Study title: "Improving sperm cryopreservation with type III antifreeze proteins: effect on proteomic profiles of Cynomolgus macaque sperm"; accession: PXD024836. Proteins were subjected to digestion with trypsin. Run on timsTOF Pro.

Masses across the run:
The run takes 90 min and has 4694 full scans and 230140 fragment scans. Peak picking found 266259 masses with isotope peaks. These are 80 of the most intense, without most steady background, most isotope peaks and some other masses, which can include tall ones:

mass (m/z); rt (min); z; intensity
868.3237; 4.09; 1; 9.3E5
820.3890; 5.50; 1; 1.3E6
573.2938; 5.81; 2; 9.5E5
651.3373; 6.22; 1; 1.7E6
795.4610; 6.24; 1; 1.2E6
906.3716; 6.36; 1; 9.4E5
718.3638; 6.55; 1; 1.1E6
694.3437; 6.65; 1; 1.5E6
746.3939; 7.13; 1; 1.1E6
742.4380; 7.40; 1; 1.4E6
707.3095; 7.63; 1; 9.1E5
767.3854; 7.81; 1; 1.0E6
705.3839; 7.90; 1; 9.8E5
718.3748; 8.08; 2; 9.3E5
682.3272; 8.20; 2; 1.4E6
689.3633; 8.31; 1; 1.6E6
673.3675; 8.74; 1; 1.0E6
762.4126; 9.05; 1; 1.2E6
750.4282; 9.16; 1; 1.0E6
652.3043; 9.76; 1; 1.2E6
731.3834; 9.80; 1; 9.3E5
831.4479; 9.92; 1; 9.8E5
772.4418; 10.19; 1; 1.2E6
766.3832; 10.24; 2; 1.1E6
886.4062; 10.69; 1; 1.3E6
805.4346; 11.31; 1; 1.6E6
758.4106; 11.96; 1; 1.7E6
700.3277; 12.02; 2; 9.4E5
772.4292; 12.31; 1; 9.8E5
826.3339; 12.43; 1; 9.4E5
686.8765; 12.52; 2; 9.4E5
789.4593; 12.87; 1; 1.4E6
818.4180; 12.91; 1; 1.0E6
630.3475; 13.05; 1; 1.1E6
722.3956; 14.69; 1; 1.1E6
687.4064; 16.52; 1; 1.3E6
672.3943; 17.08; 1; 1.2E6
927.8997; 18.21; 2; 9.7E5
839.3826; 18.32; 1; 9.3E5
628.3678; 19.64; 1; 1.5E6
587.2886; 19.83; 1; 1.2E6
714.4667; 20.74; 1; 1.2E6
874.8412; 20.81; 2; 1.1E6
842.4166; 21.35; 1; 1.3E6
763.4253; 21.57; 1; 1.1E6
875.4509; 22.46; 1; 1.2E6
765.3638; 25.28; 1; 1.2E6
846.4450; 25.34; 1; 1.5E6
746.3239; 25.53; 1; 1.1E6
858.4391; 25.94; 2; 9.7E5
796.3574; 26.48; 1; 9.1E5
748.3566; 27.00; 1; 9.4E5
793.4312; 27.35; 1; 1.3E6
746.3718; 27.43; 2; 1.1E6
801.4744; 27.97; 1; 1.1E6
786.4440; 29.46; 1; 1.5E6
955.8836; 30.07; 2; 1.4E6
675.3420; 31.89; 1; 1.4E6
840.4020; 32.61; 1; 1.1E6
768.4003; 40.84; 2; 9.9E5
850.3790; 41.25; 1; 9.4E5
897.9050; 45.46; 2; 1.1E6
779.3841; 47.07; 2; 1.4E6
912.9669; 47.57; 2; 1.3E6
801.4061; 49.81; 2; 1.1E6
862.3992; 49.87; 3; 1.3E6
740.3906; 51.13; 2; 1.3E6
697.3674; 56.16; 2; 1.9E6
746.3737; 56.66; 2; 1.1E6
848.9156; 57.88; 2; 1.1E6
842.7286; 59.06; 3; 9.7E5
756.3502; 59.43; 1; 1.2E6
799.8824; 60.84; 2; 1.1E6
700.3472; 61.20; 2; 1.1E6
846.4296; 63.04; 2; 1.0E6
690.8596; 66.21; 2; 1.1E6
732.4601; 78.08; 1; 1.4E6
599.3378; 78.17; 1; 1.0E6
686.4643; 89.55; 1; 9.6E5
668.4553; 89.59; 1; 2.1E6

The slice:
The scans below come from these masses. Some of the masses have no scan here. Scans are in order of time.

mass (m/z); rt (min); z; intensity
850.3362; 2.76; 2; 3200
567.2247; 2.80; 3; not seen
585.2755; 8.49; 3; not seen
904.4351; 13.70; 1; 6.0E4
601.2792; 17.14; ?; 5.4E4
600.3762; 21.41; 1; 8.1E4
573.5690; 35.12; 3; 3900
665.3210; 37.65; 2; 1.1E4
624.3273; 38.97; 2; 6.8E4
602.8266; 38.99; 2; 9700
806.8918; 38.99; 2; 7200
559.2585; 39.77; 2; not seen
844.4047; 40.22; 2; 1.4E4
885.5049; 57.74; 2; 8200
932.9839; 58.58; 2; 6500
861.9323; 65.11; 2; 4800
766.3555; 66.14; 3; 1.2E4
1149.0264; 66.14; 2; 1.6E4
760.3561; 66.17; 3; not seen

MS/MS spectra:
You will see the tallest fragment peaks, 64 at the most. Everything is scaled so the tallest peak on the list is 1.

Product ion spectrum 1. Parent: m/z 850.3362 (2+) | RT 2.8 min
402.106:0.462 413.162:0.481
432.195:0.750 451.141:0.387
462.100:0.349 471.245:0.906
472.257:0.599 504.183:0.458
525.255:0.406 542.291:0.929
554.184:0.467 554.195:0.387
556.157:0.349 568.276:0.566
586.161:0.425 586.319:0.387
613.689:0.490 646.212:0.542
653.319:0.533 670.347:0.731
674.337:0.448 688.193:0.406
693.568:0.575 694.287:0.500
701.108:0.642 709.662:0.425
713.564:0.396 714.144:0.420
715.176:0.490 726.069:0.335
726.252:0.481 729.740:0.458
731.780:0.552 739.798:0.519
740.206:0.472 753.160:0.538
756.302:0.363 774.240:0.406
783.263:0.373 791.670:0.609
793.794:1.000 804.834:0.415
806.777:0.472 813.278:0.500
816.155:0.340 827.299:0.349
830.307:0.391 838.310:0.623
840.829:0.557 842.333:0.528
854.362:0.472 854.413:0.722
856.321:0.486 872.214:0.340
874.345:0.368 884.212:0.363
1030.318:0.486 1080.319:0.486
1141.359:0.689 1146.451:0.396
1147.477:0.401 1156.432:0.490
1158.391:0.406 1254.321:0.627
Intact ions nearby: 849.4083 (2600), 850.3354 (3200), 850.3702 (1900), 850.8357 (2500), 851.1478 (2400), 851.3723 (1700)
Putative IDs:
- LKDNAQC[+57.0215]GSGDC[+57.0215]C[+57.0215]SK (0.90)
Ions assigned: 554.20: y4 | 726.25: y6 | 813.28: y7 | 1030.32: y9 | 1158.39: y10 | 729.74: y13^2 | 793.79: y14^2 | 471.25: b4 | 542.29: b5 | 670.35: b6 | 1141.36: y10-NH3 | 525.26: b5-NH3 | 653.32: b6-NH3

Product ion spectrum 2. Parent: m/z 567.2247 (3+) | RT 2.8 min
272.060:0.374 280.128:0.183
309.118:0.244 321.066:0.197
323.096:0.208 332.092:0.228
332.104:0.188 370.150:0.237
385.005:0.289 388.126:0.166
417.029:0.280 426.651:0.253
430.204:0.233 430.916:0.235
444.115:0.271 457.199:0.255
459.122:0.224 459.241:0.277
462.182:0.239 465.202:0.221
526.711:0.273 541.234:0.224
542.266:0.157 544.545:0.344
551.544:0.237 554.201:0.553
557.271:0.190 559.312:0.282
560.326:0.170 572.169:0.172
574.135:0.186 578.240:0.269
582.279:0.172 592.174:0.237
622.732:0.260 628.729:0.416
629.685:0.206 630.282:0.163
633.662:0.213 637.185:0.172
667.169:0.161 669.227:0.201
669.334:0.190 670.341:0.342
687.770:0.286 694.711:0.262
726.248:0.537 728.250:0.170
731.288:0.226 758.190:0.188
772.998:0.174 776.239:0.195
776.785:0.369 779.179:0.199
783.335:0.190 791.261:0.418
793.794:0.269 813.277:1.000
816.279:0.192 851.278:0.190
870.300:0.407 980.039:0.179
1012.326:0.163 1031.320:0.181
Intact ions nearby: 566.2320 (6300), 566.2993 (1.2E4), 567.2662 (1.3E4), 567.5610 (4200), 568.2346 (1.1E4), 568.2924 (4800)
Same neutral mass as scan 1, at another charge and at about the same time. Recurring here: that scan's b6, y4, y6, y7 and y14^2.
Putative IDs:
- LKDNAQC[+57.0215]GSGDC[+57.0215]C[+57.0215]SK (0.99)
Ions assigned: 554.20: y4 | 669.23: y5 | 726.25: y6 | 813.28: y7 | 870.30: y8 | 793.79: y14^2 | 670.34: b6 | 426.65: y8-H2O^2 | 1012.33: y9-H2O

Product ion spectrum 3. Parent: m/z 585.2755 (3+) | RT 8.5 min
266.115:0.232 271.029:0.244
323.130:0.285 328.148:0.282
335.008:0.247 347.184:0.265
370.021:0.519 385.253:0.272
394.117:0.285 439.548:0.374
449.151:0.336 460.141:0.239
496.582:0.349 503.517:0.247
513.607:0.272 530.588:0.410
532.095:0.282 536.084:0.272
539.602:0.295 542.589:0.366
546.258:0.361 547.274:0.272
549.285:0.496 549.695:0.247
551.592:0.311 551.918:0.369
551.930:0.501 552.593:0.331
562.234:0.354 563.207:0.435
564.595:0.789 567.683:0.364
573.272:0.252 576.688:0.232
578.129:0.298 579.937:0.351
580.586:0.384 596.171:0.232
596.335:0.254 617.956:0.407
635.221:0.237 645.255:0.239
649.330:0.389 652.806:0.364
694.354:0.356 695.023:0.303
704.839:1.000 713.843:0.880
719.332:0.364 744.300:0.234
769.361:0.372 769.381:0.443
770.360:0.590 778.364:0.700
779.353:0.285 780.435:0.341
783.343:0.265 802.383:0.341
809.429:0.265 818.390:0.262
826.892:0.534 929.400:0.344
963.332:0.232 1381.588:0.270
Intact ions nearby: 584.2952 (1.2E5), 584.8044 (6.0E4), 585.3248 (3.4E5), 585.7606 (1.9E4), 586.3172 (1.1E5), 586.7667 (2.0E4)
Putative IDs:
- TPEEEASPNEERPLR (0.99)
Ions assigned: 385.25: y3 | 549.29: y9^2 | 649.33: y11^2 | 713.84: y12^2 | 778.36: y13^2 | 826.89: y14^2 | 328.15: b3 | 744.30: b7 | 704.84: y12-H2O^2 | 769.36: y13-H2O^2

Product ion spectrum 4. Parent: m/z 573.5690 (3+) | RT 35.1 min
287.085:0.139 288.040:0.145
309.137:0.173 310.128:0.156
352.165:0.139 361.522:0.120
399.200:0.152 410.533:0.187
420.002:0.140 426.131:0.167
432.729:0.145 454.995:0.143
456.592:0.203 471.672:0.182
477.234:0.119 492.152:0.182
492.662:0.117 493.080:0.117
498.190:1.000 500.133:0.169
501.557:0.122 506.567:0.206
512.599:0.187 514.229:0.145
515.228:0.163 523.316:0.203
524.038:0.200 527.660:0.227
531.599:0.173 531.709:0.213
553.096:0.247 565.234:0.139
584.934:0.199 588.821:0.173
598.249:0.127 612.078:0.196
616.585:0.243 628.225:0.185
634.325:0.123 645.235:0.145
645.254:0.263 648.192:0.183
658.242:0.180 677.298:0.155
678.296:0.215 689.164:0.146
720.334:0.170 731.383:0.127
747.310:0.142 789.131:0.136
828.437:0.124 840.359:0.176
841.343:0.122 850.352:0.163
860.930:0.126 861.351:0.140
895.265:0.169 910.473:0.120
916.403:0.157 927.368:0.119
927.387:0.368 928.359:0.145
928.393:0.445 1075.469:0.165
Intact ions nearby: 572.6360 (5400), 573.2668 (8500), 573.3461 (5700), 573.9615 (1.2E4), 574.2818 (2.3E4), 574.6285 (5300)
Putative IDs:
- QS[-18.0106]ANDFFSYYDSHR (0.20)
- QSAND[-18.0106]FFSYYDSHR (0.20)
- something unlisted (0.60)
Ions assigned (first sequence): 399.20: y3 | 514.23: y4 | 677.30: y5 | 840.36: y6 | 927.39: y7 | 498.19: b5 | 645.25: b6 | 628.23: b6-NH3 | 861.35: b8-H2O

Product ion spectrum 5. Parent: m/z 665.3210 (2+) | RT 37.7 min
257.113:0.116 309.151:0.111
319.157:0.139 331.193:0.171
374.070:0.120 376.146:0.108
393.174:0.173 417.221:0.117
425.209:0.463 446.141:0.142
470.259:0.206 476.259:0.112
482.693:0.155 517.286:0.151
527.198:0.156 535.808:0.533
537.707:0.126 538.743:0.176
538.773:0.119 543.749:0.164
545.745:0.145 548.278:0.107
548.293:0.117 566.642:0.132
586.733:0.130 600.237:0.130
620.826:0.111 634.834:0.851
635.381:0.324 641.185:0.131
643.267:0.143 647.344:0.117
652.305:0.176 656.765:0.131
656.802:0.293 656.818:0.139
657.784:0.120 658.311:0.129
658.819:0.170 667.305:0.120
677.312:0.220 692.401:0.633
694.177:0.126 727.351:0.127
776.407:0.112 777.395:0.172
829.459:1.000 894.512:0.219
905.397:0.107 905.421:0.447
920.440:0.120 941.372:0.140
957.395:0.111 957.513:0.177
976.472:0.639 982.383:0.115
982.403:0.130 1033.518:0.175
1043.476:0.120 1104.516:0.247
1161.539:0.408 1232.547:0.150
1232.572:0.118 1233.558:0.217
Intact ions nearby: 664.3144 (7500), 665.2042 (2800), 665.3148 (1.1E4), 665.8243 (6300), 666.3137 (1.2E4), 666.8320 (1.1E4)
Putative IDs:
- PAGQAEVEMIER (0.99)
Ions assigned: 548.29: y4 | 677.31: y5 | 776.41: y6 | 905.42: y7 | 976.47: y8 | 1104.52: y9 | 1161.54: y10 | 1232.57: y11 | 425.21: b5 | 543.75: y9-H2O^2 | 656.82: parent-NH3^2

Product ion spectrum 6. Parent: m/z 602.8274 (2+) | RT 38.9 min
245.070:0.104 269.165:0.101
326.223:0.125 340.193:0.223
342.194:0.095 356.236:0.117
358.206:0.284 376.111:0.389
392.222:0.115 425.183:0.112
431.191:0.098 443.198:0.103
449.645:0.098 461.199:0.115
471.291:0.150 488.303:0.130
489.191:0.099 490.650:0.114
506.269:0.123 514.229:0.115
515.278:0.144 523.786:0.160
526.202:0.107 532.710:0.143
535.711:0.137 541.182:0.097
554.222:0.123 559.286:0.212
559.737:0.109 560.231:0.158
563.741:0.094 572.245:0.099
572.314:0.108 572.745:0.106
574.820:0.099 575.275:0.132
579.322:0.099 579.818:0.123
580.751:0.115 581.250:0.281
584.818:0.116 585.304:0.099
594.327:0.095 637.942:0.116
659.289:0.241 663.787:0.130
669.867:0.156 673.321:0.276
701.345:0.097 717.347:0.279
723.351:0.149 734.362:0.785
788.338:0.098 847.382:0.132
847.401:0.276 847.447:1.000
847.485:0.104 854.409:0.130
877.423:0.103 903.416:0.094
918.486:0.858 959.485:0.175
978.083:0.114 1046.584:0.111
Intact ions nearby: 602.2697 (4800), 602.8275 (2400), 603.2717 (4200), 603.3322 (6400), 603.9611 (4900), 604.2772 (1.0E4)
Putative IDs:
- GTKALMDEIVK (0.99)
Ions assigned: 488.30: y4 | 734.36: y6 | 847.45: y7 | 918.49: y8 | 1046.58: y9 | 523.79: y9^2 | 358.21: b4 | 471.29: b5 | 717.35: b7 | 959.49: b9 | 515.28: y9-NH3^2 | 340.19: b4-H2O | 585.30: b6-NH3 | 594.33: parent-NH3^2 | 376.11: internal MDE | 431.19: internal ALMD

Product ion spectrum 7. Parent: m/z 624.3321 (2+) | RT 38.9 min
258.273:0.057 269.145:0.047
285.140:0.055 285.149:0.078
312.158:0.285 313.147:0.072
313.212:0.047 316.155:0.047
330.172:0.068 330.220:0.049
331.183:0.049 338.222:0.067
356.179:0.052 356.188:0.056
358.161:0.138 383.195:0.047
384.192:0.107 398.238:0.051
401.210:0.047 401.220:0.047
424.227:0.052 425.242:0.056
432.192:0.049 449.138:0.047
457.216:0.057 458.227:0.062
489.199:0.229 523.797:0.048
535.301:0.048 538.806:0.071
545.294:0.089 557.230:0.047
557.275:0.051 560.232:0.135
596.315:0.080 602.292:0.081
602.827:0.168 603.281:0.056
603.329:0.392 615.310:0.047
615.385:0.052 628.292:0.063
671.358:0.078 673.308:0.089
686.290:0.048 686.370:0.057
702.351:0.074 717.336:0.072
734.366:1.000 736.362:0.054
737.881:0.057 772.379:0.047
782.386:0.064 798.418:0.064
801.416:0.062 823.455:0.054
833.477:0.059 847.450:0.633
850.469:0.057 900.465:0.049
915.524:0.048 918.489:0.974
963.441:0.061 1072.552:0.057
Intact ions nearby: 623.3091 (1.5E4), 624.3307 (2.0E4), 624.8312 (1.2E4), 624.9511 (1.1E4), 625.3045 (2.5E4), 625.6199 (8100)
Relative to scan 6, this peptide measures about 43.01 Da heavier. Recurring here: that scan's y6, y7 and y8. Moved by the same mass, divided by the ion's charge: that scan's b4 to 401.21, y9^2 to 545.29.
Putative IDs:
- GTK[+43.0058]ALMDEIVK (0.90)
Ions assigned: 603.33: y5 | 734.37: y6 | 847.45: y7 | 424.23: y7^2 | 918.49: y8 | 545.29: y9^2 | 330.17: b3 | 401.21: b4 | 717.34: y6-NH3 | 900.47: y8-H2O | 1072.55: y9-NH3 | 312.16: b3-H2O | 313.15: b3-NH3 | 383.20: b4-H2O | 489.20: internal LMDE

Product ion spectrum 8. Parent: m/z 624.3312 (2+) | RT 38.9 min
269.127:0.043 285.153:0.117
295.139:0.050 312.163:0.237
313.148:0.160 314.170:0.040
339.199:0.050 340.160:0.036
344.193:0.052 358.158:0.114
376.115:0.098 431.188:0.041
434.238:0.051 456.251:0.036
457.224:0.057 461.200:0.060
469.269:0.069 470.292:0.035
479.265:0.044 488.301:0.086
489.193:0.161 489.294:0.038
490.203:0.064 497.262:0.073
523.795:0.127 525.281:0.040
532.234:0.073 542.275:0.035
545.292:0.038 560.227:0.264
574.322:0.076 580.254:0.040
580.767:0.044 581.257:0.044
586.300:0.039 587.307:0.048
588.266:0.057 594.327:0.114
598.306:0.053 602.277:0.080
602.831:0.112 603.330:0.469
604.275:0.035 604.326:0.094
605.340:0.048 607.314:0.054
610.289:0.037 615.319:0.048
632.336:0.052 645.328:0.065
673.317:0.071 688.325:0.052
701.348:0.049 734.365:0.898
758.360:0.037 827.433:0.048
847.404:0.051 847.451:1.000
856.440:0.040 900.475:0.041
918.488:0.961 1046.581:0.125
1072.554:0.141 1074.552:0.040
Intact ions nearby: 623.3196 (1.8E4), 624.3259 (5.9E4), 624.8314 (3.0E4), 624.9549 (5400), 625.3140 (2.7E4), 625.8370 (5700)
Putative IDs:
- [+43.0058]-GTKALMDEIVK (0.45)
- GTK[+43.0058]ALMDEIVK (0.40)
Ions assigned (first sequence): 488.30: y4 | 603.33: y5 | 734.37: y6 | 847.45: y7 | 918.49: y8 | 1046.58: y9 | 523.80: y9^2 | 574.32: y10^2 | 645.33: b6 | 470.29: y4-H2O | 586.30: y5-NH3 | 900.48: y8-H2O | 312.16: b3-H2O | 313.15: b3-NH3 | 497.26: b5-NH3 | 542.28: b10-H2O^2 | 615.32: parent-H2O^2 | 358.16: internal DEI | 376.12: internal MDE | 431.19: internal ALMD | 457.22: internal DEIV

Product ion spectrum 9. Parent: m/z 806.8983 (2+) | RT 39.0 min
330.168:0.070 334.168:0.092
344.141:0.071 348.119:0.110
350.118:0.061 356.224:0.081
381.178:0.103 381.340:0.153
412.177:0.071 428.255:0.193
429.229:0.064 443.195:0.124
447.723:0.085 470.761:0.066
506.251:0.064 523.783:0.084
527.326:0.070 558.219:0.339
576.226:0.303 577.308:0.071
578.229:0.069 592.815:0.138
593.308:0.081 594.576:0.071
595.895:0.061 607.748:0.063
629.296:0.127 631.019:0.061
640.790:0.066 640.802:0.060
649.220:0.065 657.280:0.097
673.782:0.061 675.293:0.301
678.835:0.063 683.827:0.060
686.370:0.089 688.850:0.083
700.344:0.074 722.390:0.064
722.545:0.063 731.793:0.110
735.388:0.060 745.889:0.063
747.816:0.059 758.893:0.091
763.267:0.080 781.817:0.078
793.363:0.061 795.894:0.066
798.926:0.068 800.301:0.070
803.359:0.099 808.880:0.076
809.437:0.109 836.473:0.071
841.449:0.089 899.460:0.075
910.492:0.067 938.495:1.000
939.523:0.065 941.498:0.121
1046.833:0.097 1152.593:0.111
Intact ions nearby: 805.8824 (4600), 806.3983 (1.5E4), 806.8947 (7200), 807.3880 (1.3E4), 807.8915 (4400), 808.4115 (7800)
Putative IDs:
- EVTMDVPAQDVPGVR (0.99)
Ions assigned: 428.26: y4 | 527.33: y5 | 841.45: y8 | 938.50: y9 | 1152.59: y11 | 330.17: b3 | 576.23: b5 | 675.29: b6 | 683.83: y13-H2O^2 | 443.20: b4-H2O | 558.22: b5-H2O | 657.28: b6-H2O | 348.12: internal TMD | 412.18: internal PAQD

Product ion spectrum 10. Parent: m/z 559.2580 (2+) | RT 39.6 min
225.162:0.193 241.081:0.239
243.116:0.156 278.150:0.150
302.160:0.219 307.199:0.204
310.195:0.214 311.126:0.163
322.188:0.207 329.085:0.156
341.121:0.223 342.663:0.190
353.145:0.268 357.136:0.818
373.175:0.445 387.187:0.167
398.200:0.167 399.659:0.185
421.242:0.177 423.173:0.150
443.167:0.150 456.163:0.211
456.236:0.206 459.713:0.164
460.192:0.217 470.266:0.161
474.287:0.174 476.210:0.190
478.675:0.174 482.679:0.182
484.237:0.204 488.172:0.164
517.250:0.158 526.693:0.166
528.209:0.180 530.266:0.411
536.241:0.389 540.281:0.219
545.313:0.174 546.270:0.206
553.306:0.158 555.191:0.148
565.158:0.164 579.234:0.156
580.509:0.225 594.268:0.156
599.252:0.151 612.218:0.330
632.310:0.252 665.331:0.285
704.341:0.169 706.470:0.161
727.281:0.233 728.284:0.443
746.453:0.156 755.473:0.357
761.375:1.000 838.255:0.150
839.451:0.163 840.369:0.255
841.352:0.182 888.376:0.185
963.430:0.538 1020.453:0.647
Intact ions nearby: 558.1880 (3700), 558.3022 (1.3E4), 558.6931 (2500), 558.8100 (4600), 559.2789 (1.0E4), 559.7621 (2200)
Putative IDs:
- PGSDPASDLMK (0.99)
Ions assigned: 278.15: y2 | 761.38: y7 | 963.43: y9 | 1020.45: y10 | 357.14: b4 | 727.28: b8 | 840.37: b9 | 484.24: internal PASDL

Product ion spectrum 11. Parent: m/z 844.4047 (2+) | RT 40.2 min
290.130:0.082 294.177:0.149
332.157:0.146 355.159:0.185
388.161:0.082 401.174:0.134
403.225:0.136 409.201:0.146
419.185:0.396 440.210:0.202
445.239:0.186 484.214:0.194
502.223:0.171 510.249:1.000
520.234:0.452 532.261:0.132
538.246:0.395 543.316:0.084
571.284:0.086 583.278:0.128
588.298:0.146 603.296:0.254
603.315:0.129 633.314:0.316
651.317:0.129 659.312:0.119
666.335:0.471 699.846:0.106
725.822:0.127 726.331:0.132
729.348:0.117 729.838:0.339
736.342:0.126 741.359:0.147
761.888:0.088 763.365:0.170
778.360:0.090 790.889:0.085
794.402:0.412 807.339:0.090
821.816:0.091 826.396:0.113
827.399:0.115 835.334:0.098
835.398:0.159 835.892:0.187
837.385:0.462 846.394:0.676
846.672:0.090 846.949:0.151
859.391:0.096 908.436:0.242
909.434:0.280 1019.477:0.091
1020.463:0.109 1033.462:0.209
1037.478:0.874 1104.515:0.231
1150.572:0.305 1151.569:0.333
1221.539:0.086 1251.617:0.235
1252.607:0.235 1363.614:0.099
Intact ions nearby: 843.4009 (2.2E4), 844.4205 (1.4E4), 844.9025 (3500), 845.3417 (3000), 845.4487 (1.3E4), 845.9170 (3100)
Putative IDs:
- STTFTIENQGVTDFK (0.99)
Ions assigned: 294.18: y2 | 409.20: y3 | 510.25: y4 | 666.34: y6 | 794.40: y7 | 908.44: y8 | 1037.48: y9 | 1150.57: y10 | 1251.62: y11 | 699.85: y12^2 | 290.13: b3 | 538.25: b5 | 651.32: b6 | 1019.48: y9-H2O | 1020.46: y9-NH3 | 741.36: y13-H2O^2 | 419.19: b4-H2O | 520.23: b5-H2O | 633.31: b6-H2O | 835.40: parent-H2O^2 | 835.89: parent-NH3^2 | 909.43: y8 13C | 1151.57: y10 13C

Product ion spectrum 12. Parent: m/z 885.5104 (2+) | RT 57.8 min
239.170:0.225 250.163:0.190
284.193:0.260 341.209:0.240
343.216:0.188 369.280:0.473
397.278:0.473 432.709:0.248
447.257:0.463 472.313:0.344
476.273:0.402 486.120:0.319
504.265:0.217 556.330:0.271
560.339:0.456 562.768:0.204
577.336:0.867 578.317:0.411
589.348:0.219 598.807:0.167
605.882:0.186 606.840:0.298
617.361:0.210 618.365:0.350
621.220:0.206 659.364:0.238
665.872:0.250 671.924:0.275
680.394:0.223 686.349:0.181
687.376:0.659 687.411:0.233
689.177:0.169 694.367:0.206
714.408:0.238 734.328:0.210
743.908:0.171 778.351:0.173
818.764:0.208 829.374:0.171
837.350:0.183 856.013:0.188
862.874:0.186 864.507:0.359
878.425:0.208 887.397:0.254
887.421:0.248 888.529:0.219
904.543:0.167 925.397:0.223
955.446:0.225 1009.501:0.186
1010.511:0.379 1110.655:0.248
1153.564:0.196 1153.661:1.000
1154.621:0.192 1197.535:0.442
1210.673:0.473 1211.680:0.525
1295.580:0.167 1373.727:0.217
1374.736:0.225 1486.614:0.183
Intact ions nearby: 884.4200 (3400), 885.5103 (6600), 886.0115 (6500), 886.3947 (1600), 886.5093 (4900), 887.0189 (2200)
Putative IDs: none found

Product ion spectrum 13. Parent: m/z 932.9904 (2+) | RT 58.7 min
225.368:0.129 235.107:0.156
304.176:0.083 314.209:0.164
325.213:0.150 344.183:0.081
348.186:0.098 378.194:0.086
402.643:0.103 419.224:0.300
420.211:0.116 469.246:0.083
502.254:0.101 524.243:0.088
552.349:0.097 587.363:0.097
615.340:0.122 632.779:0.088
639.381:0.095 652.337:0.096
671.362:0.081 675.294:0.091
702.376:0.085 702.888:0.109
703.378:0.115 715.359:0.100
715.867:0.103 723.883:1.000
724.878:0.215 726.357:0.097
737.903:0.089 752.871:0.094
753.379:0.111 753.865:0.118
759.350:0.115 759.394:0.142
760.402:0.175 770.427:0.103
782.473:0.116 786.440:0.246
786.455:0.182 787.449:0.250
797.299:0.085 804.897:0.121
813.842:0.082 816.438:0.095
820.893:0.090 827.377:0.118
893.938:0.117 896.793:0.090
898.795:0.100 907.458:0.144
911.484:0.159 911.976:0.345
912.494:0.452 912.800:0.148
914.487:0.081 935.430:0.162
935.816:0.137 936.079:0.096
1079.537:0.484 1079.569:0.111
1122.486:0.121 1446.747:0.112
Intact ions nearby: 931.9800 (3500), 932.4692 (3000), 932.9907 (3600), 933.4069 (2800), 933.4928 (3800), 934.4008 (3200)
Putative IDs:
- SFLAPVK[+43.0058]PVNFVSSSSR (0.40)
- something unlisted (0.60)
Ions assigned: 1079.54: y10 | 1446.75: y13 | 723.88: y13^2 | 759.39: y14^2 | 235.11: b2 | 348.19: b3 | 419.22: b4 | 615.34: b6 | 786.46: b7 | 715.36: y13-NH3^2 | 1079.57: b10-NH3 | 715.87: y13-NH3^2 13C

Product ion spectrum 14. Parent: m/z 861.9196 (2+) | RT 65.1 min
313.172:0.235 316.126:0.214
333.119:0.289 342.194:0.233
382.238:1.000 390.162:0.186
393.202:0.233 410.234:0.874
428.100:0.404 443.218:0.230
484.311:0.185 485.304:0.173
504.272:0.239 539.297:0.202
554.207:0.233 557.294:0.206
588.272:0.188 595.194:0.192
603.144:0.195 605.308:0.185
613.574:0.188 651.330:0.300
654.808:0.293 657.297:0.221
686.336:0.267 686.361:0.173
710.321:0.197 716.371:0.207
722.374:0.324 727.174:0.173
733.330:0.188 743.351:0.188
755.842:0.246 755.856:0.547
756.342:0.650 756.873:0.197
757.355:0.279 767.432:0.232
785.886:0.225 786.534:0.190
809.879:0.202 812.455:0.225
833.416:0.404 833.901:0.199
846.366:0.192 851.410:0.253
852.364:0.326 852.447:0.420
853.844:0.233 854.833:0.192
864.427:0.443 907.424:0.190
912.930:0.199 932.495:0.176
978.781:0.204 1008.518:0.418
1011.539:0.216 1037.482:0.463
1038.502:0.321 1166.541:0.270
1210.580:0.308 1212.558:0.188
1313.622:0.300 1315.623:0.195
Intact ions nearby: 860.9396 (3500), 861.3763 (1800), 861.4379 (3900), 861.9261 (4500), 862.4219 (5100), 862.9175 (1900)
Putative IDs:
- GPVGVFEWEAFAQGTK (0.90)
Ions assigned: 504.27: y5 | 651.33: y6 | 722.37: y7 | 851.41: y8 | 1037.48: y9 | 1166.54: y10 | 1313.62: y11 | 657.30: y11^2 | 833.42: y15^2 | 410.23: b5 | 557.29: b6 | 686.36: b7 | 539.30: b6-H2O

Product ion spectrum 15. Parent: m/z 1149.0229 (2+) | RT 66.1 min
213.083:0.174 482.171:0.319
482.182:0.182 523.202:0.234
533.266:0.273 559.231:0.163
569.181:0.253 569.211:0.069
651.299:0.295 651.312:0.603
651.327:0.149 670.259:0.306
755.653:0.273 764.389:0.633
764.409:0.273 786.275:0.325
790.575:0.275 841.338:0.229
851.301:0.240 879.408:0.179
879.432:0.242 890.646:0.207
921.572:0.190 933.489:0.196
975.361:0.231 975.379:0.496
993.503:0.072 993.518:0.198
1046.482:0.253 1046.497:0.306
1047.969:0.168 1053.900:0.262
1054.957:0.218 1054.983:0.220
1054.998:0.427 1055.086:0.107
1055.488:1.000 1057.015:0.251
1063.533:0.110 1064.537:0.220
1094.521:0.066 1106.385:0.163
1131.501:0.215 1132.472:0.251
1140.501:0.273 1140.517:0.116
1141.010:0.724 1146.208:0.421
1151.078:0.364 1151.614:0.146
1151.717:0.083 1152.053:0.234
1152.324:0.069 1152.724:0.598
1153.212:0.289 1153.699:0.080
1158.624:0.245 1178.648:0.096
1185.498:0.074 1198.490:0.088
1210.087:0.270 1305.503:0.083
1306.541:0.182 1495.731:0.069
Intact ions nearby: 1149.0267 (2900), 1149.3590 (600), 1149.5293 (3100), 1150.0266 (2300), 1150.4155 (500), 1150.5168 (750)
Putative IDs:
- STPDGTENGDFLALDLGGTNFR (0.90)
Ions assigned: 651.33: y6 | 764.41: y7 | 879.43: y8 | 1063.53: y10 | 1495.73: y14 | 1055.00: y20^2 | 559.23: b6 | 1158.62: y11-H2O | 1046.48: y20-NH3^2 | 670.26: b7-H2O | 841.34: b9-H2O | 1140.52: parent-NH3^2

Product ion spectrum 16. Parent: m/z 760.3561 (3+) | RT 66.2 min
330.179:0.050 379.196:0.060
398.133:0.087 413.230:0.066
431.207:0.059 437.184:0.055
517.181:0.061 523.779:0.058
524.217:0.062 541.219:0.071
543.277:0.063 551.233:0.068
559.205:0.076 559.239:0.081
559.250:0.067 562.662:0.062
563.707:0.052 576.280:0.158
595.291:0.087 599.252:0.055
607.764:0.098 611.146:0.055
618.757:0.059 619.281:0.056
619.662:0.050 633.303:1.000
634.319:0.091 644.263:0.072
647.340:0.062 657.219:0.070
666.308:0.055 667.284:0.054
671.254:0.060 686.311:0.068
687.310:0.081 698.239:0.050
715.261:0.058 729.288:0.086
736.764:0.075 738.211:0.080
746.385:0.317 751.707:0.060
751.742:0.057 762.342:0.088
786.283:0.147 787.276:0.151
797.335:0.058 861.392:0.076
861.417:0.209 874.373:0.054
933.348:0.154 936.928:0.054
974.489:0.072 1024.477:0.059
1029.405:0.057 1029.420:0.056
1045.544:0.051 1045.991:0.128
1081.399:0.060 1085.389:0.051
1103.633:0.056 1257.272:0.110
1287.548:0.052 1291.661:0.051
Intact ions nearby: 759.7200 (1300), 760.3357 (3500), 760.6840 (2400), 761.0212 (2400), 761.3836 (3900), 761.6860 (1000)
Putative IDs:
- STPDGTENGDFLALDLGGT[-18.0106]NFR (0.35)
- something unlisted (0.65)
Ions assigned: 576.28: y5 | 633.30: y6 | 746.39: y7 | 861.42: y8 | 431.21: y8^2 | 974.49: y9 | 1045.54: y10 | 1045.99: y20^2 | 559.24: b6 | 559.25: y5-NH3 | 541.22: b6-H2O | 1287.55: b13-H2O

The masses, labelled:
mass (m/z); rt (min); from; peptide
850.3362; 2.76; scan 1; LKDNAQC[+57.0215]GSGDC[+57.0215]C[+57.0215]SK
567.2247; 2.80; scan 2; LKDNAQC[+57.0215]GSGDC[+57.0215]C[+57.0215]SK
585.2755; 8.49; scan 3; TPEEEASPNEERPLR
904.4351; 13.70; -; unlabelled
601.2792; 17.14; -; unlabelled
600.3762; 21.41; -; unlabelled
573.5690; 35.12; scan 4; QS[-18.0106]ANDFFSYYDSHR (only a guess)
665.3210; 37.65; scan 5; PAGQAEVEMIER
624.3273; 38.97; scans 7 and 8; GTK[+43.0058]ALMDEIVK
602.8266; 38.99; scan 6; GTKALMDEIVK
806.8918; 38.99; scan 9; EVTMDVPAQDVPGVR
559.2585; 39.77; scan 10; PGSDPASDLMK
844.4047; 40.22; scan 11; STTFTIENQGVTDFK
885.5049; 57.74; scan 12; unlabelled
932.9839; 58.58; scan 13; SFLAPVK[+43.0058]PVNFVSSSSR (only a guess)
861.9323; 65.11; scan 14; GPVGVFEWEAFAQGTK
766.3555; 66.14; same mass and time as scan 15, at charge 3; STPDGTENGDFLALDLGGTNFR
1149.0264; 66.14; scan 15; STPDGTENGDFLALDLGGTNFR
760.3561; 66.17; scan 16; STPDGTENGDFLALDLGGT[-18.0106]NFR (only a guess)